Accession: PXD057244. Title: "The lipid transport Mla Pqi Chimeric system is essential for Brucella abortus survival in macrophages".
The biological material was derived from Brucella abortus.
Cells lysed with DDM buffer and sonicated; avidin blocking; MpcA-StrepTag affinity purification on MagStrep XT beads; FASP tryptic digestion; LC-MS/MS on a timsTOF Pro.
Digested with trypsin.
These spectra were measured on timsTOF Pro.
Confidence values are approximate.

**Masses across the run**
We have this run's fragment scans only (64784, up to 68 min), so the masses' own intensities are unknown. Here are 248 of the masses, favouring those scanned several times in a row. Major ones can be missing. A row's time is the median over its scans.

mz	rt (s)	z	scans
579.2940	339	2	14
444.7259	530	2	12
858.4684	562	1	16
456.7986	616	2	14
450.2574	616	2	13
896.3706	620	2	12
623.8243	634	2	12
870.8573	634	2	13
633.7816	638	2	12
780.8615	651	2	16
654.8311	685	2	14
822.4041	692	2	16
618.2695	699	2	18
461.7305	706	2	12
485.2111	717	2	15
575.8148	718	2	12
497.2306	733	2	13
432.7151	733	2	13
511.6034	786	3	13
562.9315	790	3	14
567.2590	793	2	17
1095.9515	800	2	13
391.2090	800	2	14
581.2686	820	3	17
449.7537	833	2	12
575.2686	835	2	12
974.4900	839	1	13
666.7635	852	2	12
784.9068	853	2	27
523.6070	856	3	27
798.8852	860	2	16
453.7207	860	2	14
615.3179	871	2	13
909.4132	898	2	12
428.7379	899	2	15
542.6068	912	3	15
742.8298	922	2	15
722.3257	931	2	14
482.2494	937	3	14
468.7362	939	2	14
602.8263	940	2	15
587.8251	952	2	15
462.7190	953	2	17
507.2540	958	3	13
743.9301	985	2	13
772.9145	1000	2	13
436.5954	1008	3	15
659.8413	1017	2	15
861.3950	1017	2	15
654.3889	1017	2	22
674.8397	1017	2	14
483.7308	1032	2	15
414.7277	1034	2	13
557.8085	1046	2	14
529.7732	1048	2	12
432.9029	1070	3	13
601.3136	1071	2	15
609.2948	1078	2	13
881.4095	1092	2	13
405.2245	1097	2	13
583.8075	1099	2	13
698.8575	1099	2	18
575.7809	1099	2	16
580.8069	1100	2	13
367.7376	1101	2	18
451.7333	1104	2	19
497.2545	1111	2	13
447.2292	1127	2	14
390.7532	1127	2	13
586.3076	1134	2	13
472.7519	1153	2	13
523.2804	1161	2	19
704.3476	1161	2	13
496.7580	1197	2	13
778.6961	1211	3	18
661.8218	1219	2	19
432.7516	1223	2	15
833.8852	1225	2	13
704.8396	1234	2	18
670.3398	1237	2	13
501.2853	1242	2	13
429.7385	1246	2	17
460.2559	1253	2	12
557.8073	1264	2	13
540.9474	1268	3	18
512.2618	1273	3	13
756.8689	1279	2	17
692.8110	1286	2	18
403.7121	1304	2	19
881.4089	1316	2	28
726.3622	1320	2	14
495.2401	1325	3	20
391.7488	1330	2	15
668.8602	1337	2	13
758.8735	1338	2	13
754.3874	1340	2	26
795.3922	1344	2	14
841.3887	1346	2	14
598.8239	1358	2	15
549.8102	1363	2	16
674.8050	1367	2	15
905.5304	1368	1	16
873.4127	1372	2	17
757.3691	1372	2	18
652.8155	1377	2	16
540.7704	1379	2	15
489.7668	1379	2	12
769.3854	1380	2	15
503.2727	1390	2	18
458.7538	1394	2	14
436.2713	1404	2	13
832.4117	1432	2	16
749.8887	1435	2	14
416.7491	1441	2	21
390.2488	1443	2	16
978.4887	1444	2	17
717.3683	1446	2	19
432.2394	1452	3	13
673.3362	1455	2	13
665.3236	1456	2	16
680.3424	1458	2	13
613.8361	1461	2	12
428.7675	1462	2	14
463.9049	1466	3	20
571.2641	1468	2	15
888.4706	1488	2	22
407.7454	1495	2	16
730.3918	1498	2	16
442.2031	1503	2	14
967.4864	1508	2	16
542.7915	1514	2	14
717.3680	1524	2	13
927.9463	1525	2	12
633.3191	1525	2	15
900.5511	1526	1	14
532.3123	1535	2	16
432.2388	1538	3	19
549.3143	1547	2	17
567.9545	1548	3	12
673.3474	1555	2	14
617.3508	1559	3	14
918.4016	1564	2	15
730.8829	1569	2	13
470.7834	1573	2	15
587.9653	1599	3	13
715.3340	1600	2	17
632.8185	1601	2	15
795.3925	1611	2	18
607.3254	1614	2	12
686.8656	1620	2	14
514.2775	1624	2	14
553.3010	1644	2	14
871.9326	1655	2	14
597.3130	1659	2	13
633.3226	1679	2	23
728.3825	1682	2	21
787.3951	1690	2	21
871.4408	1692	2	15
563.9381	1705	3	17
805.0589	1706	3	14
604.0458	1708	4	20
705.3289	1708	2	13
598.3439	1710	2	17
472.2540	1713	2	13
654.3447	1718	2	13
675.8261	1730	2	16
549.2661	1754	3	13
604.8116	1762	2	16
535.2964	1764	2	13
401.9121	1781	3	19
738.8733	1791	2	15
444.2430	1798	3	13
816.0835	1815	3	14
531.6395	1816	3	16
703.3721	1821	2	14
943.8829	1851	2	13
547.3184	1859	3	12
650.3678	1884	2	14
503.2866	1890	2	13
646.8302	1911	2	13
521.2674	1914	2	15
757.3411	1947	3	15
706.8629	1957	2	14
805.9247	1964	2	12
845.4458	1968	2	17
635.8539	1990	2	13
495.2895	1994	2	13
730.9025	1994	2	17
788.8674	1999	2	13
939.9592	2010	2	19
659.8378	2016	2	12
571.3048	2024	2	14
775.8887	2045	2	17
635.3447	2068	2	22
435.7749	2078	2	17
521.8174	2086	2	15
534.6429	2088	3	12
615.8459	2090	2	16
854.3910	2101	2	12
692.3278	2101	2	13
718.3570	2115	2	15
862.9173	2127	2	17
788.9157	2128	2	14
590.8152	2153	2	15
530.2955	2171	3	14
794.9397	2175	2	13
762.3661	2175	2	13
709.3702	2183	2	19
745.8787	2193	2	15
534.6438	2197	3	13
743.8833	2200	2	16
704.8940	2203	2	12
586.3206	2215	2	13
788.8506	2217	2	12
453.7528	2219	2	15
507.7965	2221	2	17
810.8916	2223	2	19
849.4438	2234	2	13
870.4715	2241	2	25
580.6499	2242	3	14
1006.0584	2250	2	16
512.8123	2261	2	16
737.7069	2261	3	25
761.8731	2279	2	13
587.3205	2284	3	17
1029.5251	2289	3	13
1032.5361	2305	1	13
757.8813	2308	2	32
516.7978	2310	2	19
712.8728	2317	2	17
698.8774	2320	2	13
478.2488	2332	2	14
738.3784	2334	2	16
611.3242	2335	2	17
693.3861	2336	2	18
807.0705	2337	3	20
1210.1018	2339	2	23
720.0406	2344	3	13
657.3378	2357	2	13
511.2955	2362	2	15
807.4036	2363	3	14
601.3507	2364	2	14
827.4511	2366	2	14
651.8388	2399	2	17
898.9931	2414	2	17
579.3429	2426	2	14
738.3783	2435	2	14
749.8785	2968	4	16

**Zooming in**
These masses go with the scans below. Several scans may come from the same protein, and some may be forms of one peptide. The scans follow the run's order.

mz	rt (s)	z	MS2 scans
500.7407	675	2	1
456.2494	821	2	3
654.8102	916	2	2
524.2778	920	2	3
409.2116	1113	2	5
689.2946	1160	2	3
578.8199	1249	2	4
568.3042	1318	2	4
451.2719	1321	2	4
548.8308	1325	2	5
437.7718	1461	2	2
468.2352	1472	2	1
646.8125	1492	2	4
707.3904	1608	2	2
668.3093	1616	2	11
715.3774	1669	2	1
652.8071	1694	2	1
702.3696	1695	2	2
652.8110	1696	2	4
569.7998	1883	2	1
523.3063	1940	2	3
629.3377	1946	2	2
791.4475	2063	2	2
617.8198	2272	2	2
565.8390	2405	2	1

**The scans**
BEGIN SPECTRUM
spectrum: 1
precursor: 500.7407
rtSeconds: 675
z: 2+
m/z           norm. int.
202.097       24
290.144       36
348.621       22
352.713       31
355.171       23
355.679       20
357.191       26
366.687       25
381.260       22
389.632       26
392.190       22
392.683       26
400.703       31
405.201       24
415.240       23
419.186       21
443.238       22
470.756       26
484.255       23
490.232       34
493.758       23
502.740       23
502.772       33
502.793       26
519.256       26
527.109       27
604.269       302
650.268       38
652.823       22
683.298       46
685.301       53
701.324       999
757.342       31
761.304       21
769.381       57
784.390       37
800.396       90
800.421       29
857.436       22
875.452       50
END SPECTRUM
Peptide call: AEVPNAEDR
How sure: 99%
Runners-up: none
Source protein: Transporter, hypothetical (BruAb1_0302, Q57F79)
Peak labels: y2 (290.144); y3 (419.186); y4 (490.232); y5 (604.269); y6 (701.324); y7 (800.396); y7²⁺ (400.703); y6-H2O (683.298); y7-NH3²⁺ (392.190)

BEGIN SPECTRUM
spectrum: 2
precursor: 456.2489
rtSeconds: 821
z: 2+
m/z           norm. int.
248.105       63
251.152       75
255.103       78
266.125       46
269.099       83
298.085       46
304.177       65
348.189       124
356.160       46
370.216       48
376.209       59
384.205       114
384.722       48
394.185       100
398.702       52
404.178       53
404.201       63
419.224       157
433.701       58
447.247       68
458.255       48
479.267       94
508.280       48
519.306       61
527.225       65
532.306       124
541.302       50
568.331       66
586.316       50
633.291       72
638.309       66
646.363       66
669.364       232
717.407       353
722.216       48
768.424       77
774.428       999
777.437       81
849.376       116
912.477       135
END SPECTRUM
Peptide call: HGAQLMVR
How sure: 99%
Runners-up: none
Source protein: Phosphopantetheine adenylyltransferase (coaD, Q57D42)
Peak labels: y5 (646.363); y6 (717.407); y7 (774.428); b3 (266.125); b4 (394.185); b6 (638.309); parent-H2O²⁺ (447.247)

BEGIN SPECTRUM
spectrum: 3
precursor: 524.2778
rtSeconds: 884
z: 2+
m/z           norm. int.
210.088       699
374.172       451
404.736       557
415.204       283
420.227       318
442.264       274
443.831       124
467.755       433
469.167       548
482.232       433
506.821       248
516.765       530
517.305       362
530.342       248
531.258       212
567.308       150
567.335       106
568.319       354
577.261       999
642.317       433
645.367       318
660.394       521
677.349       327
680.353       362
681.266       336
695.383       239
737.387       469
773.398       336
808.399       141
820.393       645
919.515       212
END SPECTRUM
Peptide call: unknown

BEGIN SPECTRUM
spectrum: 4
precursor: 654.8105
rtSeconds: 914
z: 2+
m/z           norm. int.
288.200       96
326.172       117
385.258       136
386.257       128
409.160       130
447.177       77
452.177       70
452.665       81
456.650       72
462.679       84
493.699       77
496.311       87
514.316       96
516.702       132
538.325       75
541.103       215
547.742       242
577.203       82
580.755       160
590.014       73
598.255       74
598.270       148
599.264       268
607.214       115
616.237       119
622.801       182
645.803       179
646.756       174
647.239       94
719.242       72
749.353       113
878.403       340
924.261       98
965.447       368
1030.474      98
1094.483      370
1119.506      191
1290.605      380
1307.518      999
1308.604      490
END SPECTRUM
Peptide call: LTESEM[+15.9949]NEALR
How sure: 99%
Runners-up: none
Source protein: Putative pterin-4-alpha-carbinolamine dehydratase (BruAb1_0080, Q57FT6)
Peak labels: y2 (288.200); y6 (749.353); y7 (878.403); y8 (965.447); y9 (1094.483); y9²⁺ (547.742); y10²⁺ (598.270); y9-CH4SO (1030.474); b3-H2O (326.172); parent-H2O²⁺ (645.803); parent (1308.604)

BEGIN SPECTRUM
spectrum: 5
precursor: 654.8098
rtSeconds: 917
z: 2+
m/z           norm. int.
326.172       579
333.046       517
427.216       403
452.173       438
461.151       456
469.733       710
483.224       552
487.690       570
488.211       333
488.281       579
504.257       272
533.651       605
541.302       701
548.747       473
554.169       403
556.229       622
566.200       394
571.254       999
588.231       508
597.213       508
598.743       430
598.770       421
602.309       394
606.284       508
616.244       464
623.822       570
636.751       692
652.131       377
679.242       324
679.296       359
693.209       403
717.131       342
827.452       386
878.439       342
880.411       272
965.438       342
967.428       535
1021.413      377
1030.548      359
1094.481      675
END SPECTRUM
Peptide call: LTESEM[+15.9949]NEALR
How sure: 90%
Runners-up: none
Source protein: Putative pterin-4-alpha-carbinolamine dehydratase (BruAb1_0080, Q57FT6)
Peak labels: y4 (488.281); y8 (965.438); y8²⁺ (483.224); y9 (1094.481); b9 (1021.413); b3-H2O (326.172)

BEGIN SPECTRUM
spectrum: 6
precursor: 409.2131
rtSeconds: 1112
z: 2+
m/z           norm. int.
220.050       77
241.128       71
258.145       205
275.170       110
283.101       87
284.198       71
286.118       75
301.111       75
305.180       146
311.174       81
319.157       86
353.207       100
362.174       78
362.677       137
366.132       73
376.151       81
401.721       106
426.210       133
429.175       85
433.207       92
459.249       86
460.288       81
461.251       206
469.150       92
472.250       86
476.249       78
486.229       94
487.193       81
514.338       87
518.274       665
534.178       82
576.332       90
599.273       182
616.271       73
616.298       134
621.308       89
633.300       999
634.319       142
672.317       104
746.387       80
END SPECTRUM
Peptide call: ALDGWQK
How sure: 99%
Runners-up: none
Source protein: Putative pterin-4-alpha-carbinolamine dehydratase (BruAb1_0080, Q57FT6)
Peak labels: y2 (275.170); y3 (461.251); y4 (518.274); y5 (633.300); y6 (746.387); y2-NH3 (258.145); y5-NH3 (616.271); DGWQ internal (487.193)

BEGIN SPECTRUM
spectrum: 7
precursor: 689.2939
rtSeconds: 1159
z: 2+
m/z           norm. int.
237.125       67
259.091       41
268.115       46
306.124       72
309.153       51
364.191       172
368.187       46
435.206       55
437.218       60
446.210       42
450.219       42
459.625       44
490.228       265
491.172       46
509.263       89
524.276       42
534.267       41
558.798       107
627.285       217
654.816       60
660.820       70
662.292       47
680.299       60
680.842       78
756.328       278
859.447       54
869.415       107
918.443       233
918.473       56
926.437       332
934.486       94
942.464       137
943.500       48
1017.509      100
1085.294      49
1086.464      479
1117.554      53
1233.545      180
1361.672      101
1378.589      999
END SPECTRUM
Peptide call: GSFC[+57.0215]GLEHEADR
How sure: 99%
Runners-up: none
Source protein: Xylulose kinase (xylB, Q57EI3)
Peak labels: y4 (490.228); y5 (627.285); y6 (756.328); y7 (869.415); y7²⁺ (435.206); y8 (926.437); y9 (1086.464); y10 (1233.545); b5-H2O (491.172); parent-H2O²⁺ (680.299); GLEH internal (437.218)

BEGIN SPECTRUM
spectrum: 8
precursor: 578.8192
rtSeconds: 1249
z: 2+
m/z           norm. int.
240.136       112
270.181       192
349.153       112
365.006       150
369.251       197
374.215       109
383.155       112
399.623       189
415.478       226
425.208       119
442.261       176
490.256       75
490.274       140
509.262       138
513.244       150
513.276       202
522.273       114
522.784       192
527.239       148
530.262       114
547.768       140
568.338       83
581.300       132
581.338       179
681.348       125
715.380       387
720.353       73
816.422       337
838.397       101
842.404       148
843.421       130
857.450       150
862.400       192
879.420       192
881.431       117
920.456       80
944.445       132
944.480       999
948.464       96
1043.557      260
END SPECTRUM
Peptide call: IVGATPQSLDR
How sure: 99%
Runners-up: none
Source protein: Xylulose kinase (xylB, Q57EI3)
Peak labels: y4 (490.256); y6 (715.380); y7 (816.422); y9 (944.480); y10 (1043.557); y10²⁺ (522.273); b3 (270.181); b5 (442.261); y10-H2O²⁺ (513.276)

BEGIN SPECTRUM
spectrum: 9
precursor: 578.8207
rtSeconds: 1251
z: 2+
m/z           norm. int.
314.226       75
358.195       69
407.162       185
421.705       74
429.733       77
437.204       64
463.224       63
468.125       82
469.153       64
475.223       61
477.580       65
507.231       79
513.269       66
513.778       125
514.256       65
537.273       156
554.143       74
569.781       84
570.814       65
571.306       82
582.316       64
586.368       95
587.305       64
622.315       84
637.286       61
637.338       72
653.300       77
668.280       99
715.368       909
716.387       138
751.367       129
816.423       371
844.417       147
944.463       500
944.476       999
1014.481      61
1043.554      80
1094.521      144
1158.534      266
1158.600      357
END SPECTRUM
The same precursor as scan 8 and at about the same time. The peaks in common include that scan's y6, y7, y9 and y10.
Peptide call: IVGATPQSLDR
How sure: 90%
Runners-up: none
Source protein: Xylulose kinase (xylB, Q57EI3)
Peak labels: y6 (715.368); y6²⁺ (358.195); y7 (816.423); y9 (944.476); y10 (1043.554); y10-H2O²⁺ (513.269)

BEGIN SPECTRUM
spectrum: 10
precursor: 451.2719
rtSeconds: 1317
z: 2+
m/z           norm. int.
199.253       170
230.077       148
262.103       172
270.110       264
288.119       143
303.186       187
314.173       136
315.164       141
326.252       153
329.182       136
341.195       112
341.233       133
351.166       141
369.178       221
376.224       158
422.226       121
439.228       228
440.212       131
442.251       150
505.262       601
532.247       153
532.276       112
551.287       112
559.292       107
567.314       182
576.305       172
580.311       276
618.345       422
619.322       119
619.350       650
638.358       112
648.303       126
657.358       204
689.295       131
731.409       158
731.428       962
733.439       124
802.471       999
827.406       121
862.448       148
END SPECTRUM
Peptide call: VALIEASAK
How sure: 99%
Runners-up: none
Source protein: Phosphopantetheine adenylyltransferase (coaD, Q57D42)
Peak labels: y4 (376.224); y5 (505.262); y6 (618.345); y7 (731.428); y8 (802.471); EAS-H2O internal (270.110); EAS internal (288.119); IEA internal (314.173)

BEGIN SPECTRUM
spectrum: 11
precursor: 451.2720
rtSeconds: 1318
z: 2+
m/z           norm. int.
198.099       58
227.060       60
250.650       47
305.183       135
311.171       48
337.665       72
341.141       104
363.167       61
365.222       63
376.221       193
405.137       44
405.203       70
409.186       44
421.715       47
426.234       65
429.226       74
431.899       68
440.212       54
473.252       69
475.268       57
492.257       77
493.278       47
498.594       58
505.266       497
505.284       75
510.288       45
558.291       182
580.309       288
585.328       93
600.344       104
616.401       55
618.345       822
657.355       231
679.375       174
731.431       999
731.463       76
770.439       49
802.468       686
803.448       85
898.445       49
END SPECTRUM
Same precursor as scan 10 and at about the same time. The peaks in common include scan 10's y4, y5, y6, y7 and y8.
Peptide call: VALIEASAK
How sure: 99%
Runners-up: none
Source protein: Phosphopantetheine adenylyltransferase (coaD, Q57D42)
Peak labels: y3 (305.183); y4 (376.221); y5 (505.266); y6 (618.345); y7 (731.431); y8 (802.468); y6-H2O (600.344)

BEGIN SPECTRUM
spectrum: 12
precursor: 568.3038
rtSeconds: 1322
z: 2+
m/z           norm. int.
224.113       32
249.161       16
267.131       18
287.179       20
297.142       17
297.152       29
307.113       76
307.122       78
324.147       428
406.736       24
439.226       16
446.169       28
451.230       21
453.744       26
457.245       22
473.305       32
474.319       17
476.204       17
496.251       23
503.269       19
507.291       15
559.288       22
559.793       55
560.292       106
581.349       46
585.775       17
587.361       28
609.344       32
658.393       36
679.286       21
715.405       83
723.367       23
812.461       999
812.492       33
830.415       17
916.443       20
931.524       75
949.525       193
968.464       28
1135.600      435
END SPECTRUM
Peptide call: WHPGANVGLGK
How sure: 99%
Runners-up: none
Source protein: Large ribosomal subunit protein bL27 (rpmA, Q8VW58)
Peak labels: y5 (473.305); y6 (587.361); y7 (658.393); y8 (715.405); y9 (812.461); y9²⁺ (406.736); y10 (949.525); b2 (324.147); parent-H2O²⁺ (559.288); parent-NH3²⁺ (559.793); parent (1135.600); PGANVG internal (496.251)

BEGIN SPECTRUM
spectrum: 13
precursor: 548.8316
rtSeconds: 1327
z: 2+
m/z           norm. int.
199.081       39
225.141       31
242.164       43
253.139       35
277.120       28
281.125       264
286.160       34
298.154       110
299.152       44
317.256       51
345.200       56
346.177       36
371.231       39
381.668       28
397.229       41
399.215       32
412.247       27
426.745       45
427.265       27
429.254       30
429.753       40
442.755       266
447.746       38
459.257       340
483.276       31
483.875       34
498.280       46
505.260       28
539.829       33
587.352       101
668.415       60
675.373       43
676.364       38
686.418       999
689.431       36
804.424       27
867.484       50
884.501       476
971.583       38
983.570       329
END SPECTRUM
Peptide call: not identified

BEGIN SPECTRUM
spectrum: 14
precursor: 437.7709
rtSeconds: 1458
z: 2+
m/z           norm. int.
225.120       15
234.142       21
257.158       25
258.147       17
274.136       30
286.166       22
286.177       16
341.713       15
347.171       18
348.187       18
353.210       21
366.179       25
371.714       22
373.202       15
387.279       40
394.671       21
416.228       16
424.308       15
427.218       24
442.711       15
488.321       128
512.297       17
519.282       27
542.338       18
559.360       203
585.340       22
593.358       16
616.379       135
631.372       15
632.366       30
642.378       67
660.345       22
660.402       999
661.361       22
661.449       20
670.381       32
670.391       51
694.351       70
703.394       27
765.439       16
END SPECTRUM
Peptide call: TITATLVR
How sure: 98%
Runners-up: none
Source protein: Phosphopantetheine adenylyltransferase (coaD, Q57D42)
Peak labels: y3 (387.279); y4 (488.321); y5 (559.360); y6 (660.402); y2-NH3 (257.158); y5-NH3 (542.338); ITA internal (286.177)

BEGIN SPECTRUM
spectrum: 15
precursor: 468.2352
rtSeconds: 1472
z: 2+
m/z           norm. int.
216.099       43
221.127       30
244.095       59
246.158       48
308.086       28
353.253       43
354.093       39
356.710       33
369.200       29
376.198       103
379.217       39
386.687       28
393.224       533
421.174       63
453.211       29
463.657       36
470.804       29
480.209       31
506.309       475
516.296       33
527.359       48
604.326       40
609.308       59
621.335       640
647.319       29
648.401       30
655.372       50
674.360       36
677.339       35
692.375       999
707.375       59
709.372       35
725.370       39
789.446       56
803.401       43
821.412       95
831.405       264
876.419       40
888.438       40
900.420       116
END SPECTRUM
Peptide call: NEADIFAR
How sure: 99%
Runners-up: none
Source protein: Xylulose kinase (xylB, Q57EI3)
Peak labels: y2 (246.158); y3 (393.224); y4 (506.309); y5 (621.335); y6 (692.375); y7 (821.412); b2 (244.095); y3-NH3 (376.198); y6-H2O (674.360); y7-H2O (803.401); a2 (216.099)

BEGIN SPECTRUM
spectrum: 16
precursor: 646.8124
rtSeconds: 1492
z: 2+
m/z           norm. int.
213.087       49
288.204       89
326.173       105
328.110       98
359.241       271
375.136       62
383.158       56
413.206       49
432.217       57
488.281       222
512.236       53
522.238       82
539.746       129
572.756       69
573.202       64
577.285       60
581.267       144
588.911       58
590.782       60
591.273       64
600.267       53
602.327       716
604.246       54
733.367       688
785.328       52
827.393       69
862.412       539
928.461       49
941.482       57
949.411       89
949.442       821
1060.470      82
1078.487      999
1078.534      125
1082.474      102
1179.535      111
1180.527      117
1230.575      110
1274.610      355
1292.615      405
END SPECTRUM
Relative to scan 5, this peptide measures about 15.99 Da lighter. The peaks in common include scan 5's y4. Shifted by that mass: scan 5's y8 to 949.442, y9 to 1078.487.
Peptide call: LTESEMNEALR
How sure: 99%
Runners-up: none
Source protein: Putative pterin-4-alpha-carbinolamine dehydratase (BruAb1_0080, Q57FT6)
Peak labels: y2 (288.204); y3 (359.241); y4 (488.281); y5 (602.327); y6 (733.367); y7 (862.412); y8 (949.442); y9 (1078.487); y9²⁺ (539.746); y10 (1179.535); y9-H2O (1060.470); y10-H2O²⁺ (581.267); b3-H2O (326.173); b4-H2O (413.206); parent (1292.615); EMN internal (375.136)

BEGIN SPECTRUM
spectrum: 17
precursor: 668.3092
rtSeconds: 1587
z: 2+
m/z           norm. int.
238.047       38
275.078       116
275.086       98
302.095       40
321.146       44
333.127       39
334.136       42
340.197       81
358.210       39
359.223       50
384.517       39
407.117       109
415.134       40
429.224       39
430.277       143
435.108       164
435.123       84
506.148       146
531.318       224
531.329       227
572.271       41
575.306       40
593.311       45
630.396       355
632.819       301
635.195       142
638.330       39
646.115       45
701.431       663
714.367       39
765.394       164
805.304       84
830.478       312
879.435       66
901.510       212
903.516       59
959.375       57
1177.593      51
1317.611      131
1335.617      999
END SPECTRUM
Peptide call: C[+57.0215]GGC[+57.0215]AEAVTAALR
How sure: 99%
Runners-up: none
Source protein: Heavy-metal-associated domain protein (BruAb1_0951, Q57DH0)
Peak labels: y4 (430.277); y5 (531.329); y6 (630.396); y7 (701.431); y8 (830.478); y9 (901.510); b3 (275.078); b4 (435.108); b5 (506.148); b6 (635.195); b8 (805.304); b10-H2O (959.375); a4 (407.117); parent (1335.617)

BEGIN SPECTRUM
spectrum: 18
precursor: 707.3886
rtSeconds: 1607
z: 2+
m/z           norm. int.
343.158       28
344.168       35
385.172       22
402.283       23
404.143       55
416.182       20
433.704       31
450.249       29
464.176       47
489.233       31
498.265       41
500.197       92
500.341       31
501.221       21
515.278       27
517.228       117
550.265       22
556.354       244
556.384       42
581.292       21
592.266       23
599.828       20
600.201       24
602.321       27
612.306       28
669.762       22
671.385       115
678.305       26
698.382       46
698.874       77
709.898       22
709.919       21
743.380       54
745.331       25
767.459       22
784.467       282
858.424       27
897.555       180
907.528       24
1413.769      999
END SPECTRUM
Peptide call: SSDNILIDGPVKR
How sure: 99%
Runners-up: none
Source protein: Transporter, hypothetical (BruAb1_0302, Q57F79)
Peak labels: y3 (402.283); y5 (556.354); y6 (671.385); y7 (784.467); y8 (897.555); b4 (404.143); b5 (517.228); b8 (858.424); b5-NH3 (500.197); b6-H2O (612.306); a5 (489.233); parent-H2O²⁺ (698.382); parent-NH3²⁺ (698.874); parent (1413.769)

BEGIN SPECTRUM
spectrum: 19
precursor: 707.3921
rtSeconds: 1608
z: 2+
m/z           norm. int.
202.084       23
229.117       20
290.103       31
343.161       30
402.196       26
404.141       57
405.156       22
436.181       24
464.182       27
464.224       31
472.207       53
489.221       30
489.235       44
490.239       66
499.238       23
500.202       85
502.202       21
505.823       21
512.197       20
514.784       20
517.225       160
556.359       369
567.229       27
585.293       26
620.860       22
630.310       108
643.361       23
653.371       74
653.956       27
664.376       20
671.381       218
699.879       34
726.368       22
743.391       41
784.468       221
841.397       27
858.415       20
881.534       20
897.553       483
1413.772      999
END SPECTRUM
Same precursor as scan 18 and at about the same time. Shared peaks include scan 18's b4, b5, b8, y5, y6, y7 and y8.
Peptide call: SSDNILIDGPVKR
How sure: 99%
Runners-up: none
Source protein: Transporter, hypothetical (BruAb1_0302, Q57F79)
Peak labels: y5 (556.359); y6 (671.381); y7 (784.468); y8 (897.553); y9²⁺ (505.823); b3 (290.103); b4 (404.141); b5 (517.225); b6 (630.310); b7 (743.391); b8 (858.415); y6-H2O (653.371); b5-NH3 (500.202); b7-NH3 (726.368); b8-NH3 (841.397); a5 (489.235); parent (1413.772); ID internal (229.117); DNI internal (343.161)

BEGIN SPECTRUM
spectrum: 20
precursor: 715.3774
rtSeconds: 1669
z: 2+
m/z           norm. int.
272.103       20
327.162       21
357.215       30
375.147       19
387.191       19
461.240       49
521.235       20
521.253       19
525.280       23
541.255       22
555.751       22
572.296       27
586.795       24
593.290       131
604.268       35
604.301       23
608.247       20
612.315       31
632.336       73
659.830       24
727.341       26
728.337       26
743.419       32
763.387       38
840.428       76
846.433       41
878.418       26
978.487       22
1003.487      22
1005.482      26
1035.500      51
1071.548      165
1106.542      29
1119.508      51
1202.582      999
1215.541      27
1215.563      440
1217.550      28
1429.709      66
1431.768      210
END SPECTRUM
Peptide call: none found

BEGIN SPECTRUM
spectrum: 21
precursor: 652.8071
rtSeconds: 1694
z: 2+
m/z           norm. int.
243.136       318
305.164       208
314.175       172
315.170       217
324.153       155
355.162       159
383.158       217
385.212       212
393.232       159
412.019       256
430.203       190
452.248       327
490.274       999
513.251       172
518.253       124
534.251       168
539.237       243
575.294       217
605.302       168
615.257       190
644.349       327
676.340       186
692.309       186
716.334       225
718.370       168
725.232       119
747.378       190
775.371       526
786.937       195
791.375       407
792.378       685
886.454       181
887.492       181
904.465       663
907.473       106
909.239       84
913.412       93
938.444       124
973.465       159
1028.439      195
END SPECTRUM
Peptide call: EAAELDADPAFR
How sure: 99%
Runners-up: none
Source protein: Xylulose kinase (xylB, Q57EI3)
Peak labels: y3 (393.232); y4 (490.274); y5 (605.302); y6 (676.340); y7 (791.375); y8 (904.465); y2-NH3 (305.164); y8-H2O (886.454); b4-H2O (383.158); ADPA internal (355.162); AAEL internal (385.212)

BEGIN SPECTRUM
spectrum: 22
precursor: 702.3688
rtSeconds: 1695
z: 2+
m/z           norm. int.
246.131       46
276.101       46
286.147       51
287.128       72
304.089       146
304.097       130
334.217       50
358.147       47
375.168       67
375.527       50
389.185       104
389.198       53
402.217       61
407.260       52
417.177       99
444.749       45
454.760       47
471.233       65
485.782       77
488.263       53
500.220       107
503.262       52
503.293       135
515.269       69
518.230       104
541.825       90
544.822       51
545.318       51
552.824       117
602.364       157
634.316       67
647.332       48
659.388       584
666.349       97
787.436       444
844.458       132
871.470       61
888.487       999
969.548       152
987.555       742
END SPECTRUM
Peptide call: GDMIVTQGVQTVR
How sure: 99%
Runners-up: none
Source protein: Transporter, hypothetical (BruAb1_0302, Q57F79)
Peak labels: y4 (503.293); y5 (602.364); y6 (659.388); y7 (787.436); y8 (888.487); y8²⁺ (444.749); y9 (987.555); b3 (304.097); b4 (417.177); y8-NH3 (871.470); y9-H2O (969.548); y10-H2O²⁺ (541.825); a3 (276.101); a4 (389.185)

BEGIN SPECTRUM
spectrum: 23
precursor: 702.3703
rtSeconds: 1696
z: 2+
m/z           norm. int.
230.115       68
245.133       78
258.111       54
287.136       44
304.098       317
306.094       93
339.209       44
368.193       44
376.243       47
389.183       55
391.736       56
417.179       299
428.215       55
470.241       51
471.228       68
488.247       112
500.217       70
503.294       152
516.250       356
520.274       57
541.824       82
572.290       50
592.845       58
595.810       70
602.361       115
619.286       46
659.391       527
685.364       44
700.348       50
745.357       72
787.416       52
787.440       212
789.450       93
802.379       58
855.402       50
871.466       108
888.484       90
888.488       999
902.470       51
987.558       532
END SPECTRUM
The same precursor as scan 22 and at about the same time. Recurring here: that scan's b3, b4, y4, y5, y6, y7, y8 and y9.
Peptide call: GDMIVTQGVQTVR
How sure: 99%
Runners-up: none
Source protein: Transporter, hypothetical (BruAb1_0302, Q57F79)
Peak labels: y4 (503.294); y5 (602.361); y6 (659.391); y7 (787.440); y8 (888.488); y9 (987.558); b3 (304.098); b4 (417.179); b5 (516.250); b7 (745.357); b8 (802.379); y8-NH3 (871.466); y10-H2O²⁺ (541.824); a4 (389.183); TQ internal (230.115); MI internal (245.133); TQG internal (287.136)

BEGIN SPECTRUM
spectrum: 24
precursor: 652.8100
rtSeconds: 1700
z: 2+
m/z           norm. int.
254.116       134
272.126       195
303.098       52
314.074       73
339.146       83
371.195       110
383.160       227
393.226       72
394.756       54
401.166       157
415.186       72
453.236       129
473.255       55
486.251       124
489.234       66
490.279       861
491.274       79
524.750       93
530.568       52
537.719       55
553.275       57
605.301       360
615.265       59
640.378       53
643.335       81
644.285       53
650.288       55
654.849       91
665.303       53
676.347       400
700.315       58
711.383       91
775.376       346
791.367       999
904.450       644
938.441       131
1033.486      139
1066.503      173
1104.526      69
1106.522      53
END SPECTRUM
Same precursor as scan 21 and at about the same time. Recurring here: that scan's y3, y4, y5, y6, y7 and y8.
Peptide call: EAAELDADPAFR
How sure: 99%
Runners-up: none
Source protein: Xylulose kinase (xylB, Q57EI3)
Peak labels: y3 (393.226); y4 (490.279); y5 (605.301); y6 (676.347); y7 (791.367); y8 (904.450); y9 (1033.486); y10 (1104.526); b3 (272.126); b4 (401.166); b7 (700.315); y4-NH3 (473.255); b3-H2O (254.116); b4-H2O (383.160); parent-NH3²⁺ (644.285)

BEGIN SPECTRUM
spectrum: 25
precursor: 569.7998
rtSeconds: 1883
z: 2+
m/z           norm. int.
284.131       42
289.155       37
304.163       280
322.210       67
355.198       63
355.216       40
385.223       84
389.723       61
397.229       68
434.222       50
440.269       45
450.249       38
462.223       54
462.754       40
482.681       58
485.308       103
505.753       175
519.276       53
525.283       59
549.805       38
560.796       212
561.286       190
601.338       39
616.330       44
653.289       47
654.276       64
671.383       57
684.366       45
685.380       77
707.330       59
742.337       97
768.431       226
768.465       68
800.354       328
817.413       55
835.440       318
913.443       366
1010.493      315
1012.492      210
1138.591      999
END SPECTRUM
Peptide call: KPLFSFDER
How sure: 99%
Runners-up: none
Source protein: Phosphopantetheine adenylyltransferase (coaD, Q57D42)
Peak labels: y2 (304.163); y5 (653.289); y6 (800.354); y7 (913.443); y8 (1010.493); y8²⁺ (505.753); b7 (835.440); b3-NH3 (322.210); parent-H2O²⁺ (560.796); parent-NH3²⁺ (561.286); parent (1138.591)

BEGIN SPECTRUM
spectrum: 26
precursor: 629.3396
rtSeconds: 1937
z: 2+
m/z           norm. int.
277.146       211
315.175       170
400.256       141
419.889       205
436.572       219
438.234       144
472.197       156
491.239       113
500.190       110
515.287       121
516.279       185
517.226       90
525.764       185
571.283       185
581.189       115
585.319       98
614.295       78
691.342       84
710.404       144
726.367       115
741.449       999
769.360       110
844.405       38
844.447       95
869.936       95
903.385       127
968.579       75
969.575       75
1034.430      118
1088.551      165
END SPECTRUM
Against scan 18, this peptide measures about 156.10 Da lighter. Shared peaks include scan 18's b5. Moved by the same mass: scan 18's y5 to 400.256 (y4 here), y6 to 515.287 (y5 here), y8 to 741.449 (y7 here).
Peptide call: SSDNILIDGPVK
How sure: 90%
Runners-up: none
Source protein: Transporter, hypothetical (BruAb1_0302, Q57F79)
Peak labels: y4 (400.256); y5 (515.287); y7 (741.449); y9 (968.579); b5 (517.226); b7-NH3 (726.367); y9 iso1 (969.575)

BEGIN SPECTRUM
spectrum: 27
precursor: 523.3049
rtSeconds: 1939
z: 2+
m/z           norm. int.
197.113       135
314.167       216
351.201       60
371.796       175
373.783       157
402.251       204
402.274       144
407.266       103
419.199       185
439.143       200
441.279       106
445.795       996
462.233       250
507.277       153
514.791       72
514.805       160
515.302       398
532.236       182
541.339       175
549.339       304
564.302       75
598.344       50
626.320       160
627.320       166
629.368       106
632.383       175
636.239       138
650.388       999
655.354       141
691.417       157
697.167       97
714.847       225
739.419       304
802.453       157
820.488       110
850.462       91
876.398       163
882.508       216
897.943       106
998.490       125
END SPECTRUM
Peptide call: no reliable match

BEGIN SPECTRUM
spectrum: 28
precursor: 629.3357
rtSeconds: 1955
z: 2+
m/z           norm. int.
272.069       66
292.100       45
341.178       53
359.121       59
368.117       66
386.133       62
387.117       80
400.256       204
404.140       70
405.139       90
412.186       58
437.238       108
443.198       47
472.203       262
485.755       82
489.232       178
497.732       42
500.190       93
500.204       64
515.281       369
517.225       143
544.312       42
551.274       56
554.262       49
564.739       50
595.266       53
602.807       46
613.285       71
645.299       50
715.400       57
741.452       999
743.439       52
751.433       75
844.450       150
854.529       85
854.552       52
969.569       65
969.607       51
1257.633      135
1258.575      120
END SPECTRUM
The same precursor as scan 26 and at about the same time. Shared peaks include scan 26's b5, y4, y5 and y7.
Peptide call: SSDNILIDGPVK
How sure: 90%
Runners-up: none
Source protein: Transporter, hypothetical (BruAb1_0302, Q57F79)
Peak labels: y4 (400.256); y5 (515.281); y7 (741.452); y8 (854.529); b4 (404.140); b5 (517.225); b4-H2O (386.133); b4-NH3 (387.117); b5-NH3 (500.204); b6-NH3 (613.285); a5 (489.232)

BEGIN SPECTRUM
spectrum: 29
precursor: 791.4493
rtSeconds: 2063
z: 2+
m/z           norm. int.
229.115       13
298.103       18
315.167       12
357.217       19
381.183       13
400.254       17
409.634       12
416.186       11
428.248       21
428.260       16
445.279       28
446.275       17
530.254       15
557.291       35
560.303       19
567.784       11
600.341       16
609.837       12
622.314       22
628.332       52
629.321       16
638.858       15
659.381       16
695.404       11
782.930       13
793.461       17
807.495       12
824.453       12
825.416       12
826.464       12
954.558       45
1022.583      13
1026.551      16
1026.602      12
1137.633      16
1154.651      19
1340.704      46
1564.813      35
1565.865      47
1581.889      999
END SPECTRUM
Peptide call: KLDAEAPVVVDLANK
How sure: 99%
Runners-up: none
Source protein: Heavy-metal-associated domain protein (BruAb1_0951, Q57DH0)
Peak labels: y4 (445.279); y5 (560.303); y6 (659.381); y9 (954.558); y11 (1154.651); y13 (1340.704); b3 (357.217); b4 (428.248); b5 (557.291); b6 (628.332); b8 (824.453); b10 (1022.583); b11 (1137.633); y3-NH3 (315.167); a4 (400.254); a6 (600.341); parent-NH3²⁺ (782.930); parent (1581.889)

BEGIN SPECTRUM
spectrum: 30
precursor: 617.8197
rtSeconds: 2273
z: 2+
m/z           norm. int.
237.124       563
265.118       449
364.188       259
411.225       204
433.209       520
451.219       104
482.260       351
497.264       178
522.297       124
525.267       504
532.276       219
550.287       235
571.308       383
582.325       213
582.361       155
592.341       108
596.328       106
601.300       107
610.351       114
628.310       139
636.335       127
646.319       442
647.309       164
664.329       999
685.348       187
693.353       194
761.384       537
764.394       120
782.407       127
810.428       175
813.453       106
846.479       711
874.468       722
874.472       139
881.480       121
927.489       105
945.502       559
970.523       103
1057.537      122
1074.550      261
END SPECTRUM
Peptide call: TYVSVNPIAEAA
How sure: 99%
Runners-up: none
Source protein: Large ribosomal subunit protein bL27 (rpmA, Q8VW58)
Peak labels: y6 (571.308); y7 (685.348); y10 (970.523); b2 (265.118); b3 (364.188); b4 (451.219); b5 (550.287); b6 (664.329); b7 (761.384); b8 (874.468); b9 (945.502); b10 (1074.550); b4-H2O (433.209); b5-H2O (532.276); b6-H2O (646.319); b6-NH3 (647.309); b9-H2O (927.489); a2 (237.124); a6 (636.335); PIAE internal (411.225); PIAEA internal (482.260)

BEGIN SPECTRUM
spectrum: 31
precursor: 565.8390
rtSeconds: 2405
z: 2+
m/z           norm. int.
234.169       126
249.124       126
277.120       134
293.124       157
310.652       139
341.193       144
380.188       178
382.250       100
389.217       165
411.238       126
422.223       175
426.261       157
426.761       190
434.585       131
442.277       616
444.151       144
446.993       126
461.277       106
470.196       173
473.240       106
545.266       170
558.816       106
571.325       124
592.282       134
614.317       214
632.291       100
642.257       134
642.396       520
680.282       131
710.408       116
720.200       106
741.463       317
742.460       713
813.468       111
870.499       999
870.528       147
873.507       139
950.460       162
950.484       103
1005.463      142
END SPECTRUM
Peptide call: no confident match

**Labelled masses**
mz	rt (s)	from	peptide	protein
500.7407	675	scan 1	AEVPNAEDR	Transporter, hypothetical (Q57F79)
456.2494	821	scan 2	HGAQLMVR	coaD
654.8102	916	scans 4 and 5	LTESEM[+15.9949]NEALR	BruAb1_0080
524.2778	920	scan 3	unknown	-
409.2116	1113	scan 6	ALDGWQK	BruAb1_0080
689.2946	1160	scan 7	GSFC[+57.0215]GLEHEADR	xylB
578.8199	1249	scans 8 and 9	IVGATPQSLDR	xylB
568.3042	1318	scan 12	WHPGANVGLGK	rpmA
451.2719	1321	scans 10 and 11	VALIEASAK	coaD
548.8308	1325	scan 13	unknown	-
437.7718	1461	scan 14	TITATLVR	coaD
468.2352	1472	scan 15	NEADIFAR	xylB
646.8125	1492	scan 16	LTESEMNEALR	BruAb1_0080
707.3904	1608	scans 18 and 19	SSDNILIDGPVKR	Transporter, hypothetical (Q57F79)
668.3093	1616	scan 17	C[+57.0215]GGC[+57.0215]AEAVTAALR	Heavy-metal-associated domain protein (Q57DH0)
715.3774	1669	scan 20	unknown	-
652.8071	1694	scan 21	EAAELDADPAFR	xylB
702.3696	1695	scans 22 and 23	GDMIVTQGVQTVR	Transporter, hypothetical (Q57F79)
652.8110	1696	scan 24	EAAELDADPAFR	xylB
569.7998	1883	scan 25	KPLFSFDER	coaD
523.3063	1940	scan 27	unknown	-
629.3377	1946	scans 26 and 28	SSDNILIDGPVK	Transporter, hypothetical (Q57F79)
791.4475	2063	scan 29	KLDAEAPVVVDLANK	Heavy-metal-associated domain protein (Q57DH0)
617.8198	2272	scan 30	TYVSVNPIAEAA	rpmA
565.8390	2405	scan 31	unknown	-

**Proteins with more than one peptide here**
- Scans 1, 18, 19, 22, 23, 26 and 28: 4 peptides of Transporter, hypothetical (BruAb1_0302, Q57F79). These scans cover residues 271-279 and 333-358 of its 383 residues.
- Scans 2, 10, 11, 14 and 25: 4 peptides of Phosphopantetheine adenylyltransferase (coaD, Q57D42). These scans cover residues 42-59, 85-92 and 130-137 of its 164 residues.
- Scans 4, 5, 6 and 16: 2 peptides of Putative pterin-4-alpha-carbinolamine dehydratase (BruAb1_0080, Q57FT6). These scans cover residues 6-23 of its 97 residues.
- Scans 7, 8, 9, 15, 21 and 24: 4 peptides of Xylulose kinase (xylB, Q57EI3). These scans cover residues 106-117, 139-146, 306-316 and 348-359 of its 483 residues.
- Scans 12 and 30: 2 peptides of Large ribosomal subunit protein bL27 (rpmA, Q8VW58). These scans cover residues 45-55 and 77-88 of its 89 residues.
- Scans 17 and 29: 2 peptides of Heavy-metal-associated domain protein (BruAb1_0951, Q57DH0). These scans cover residues 11-38 of its 66 residues.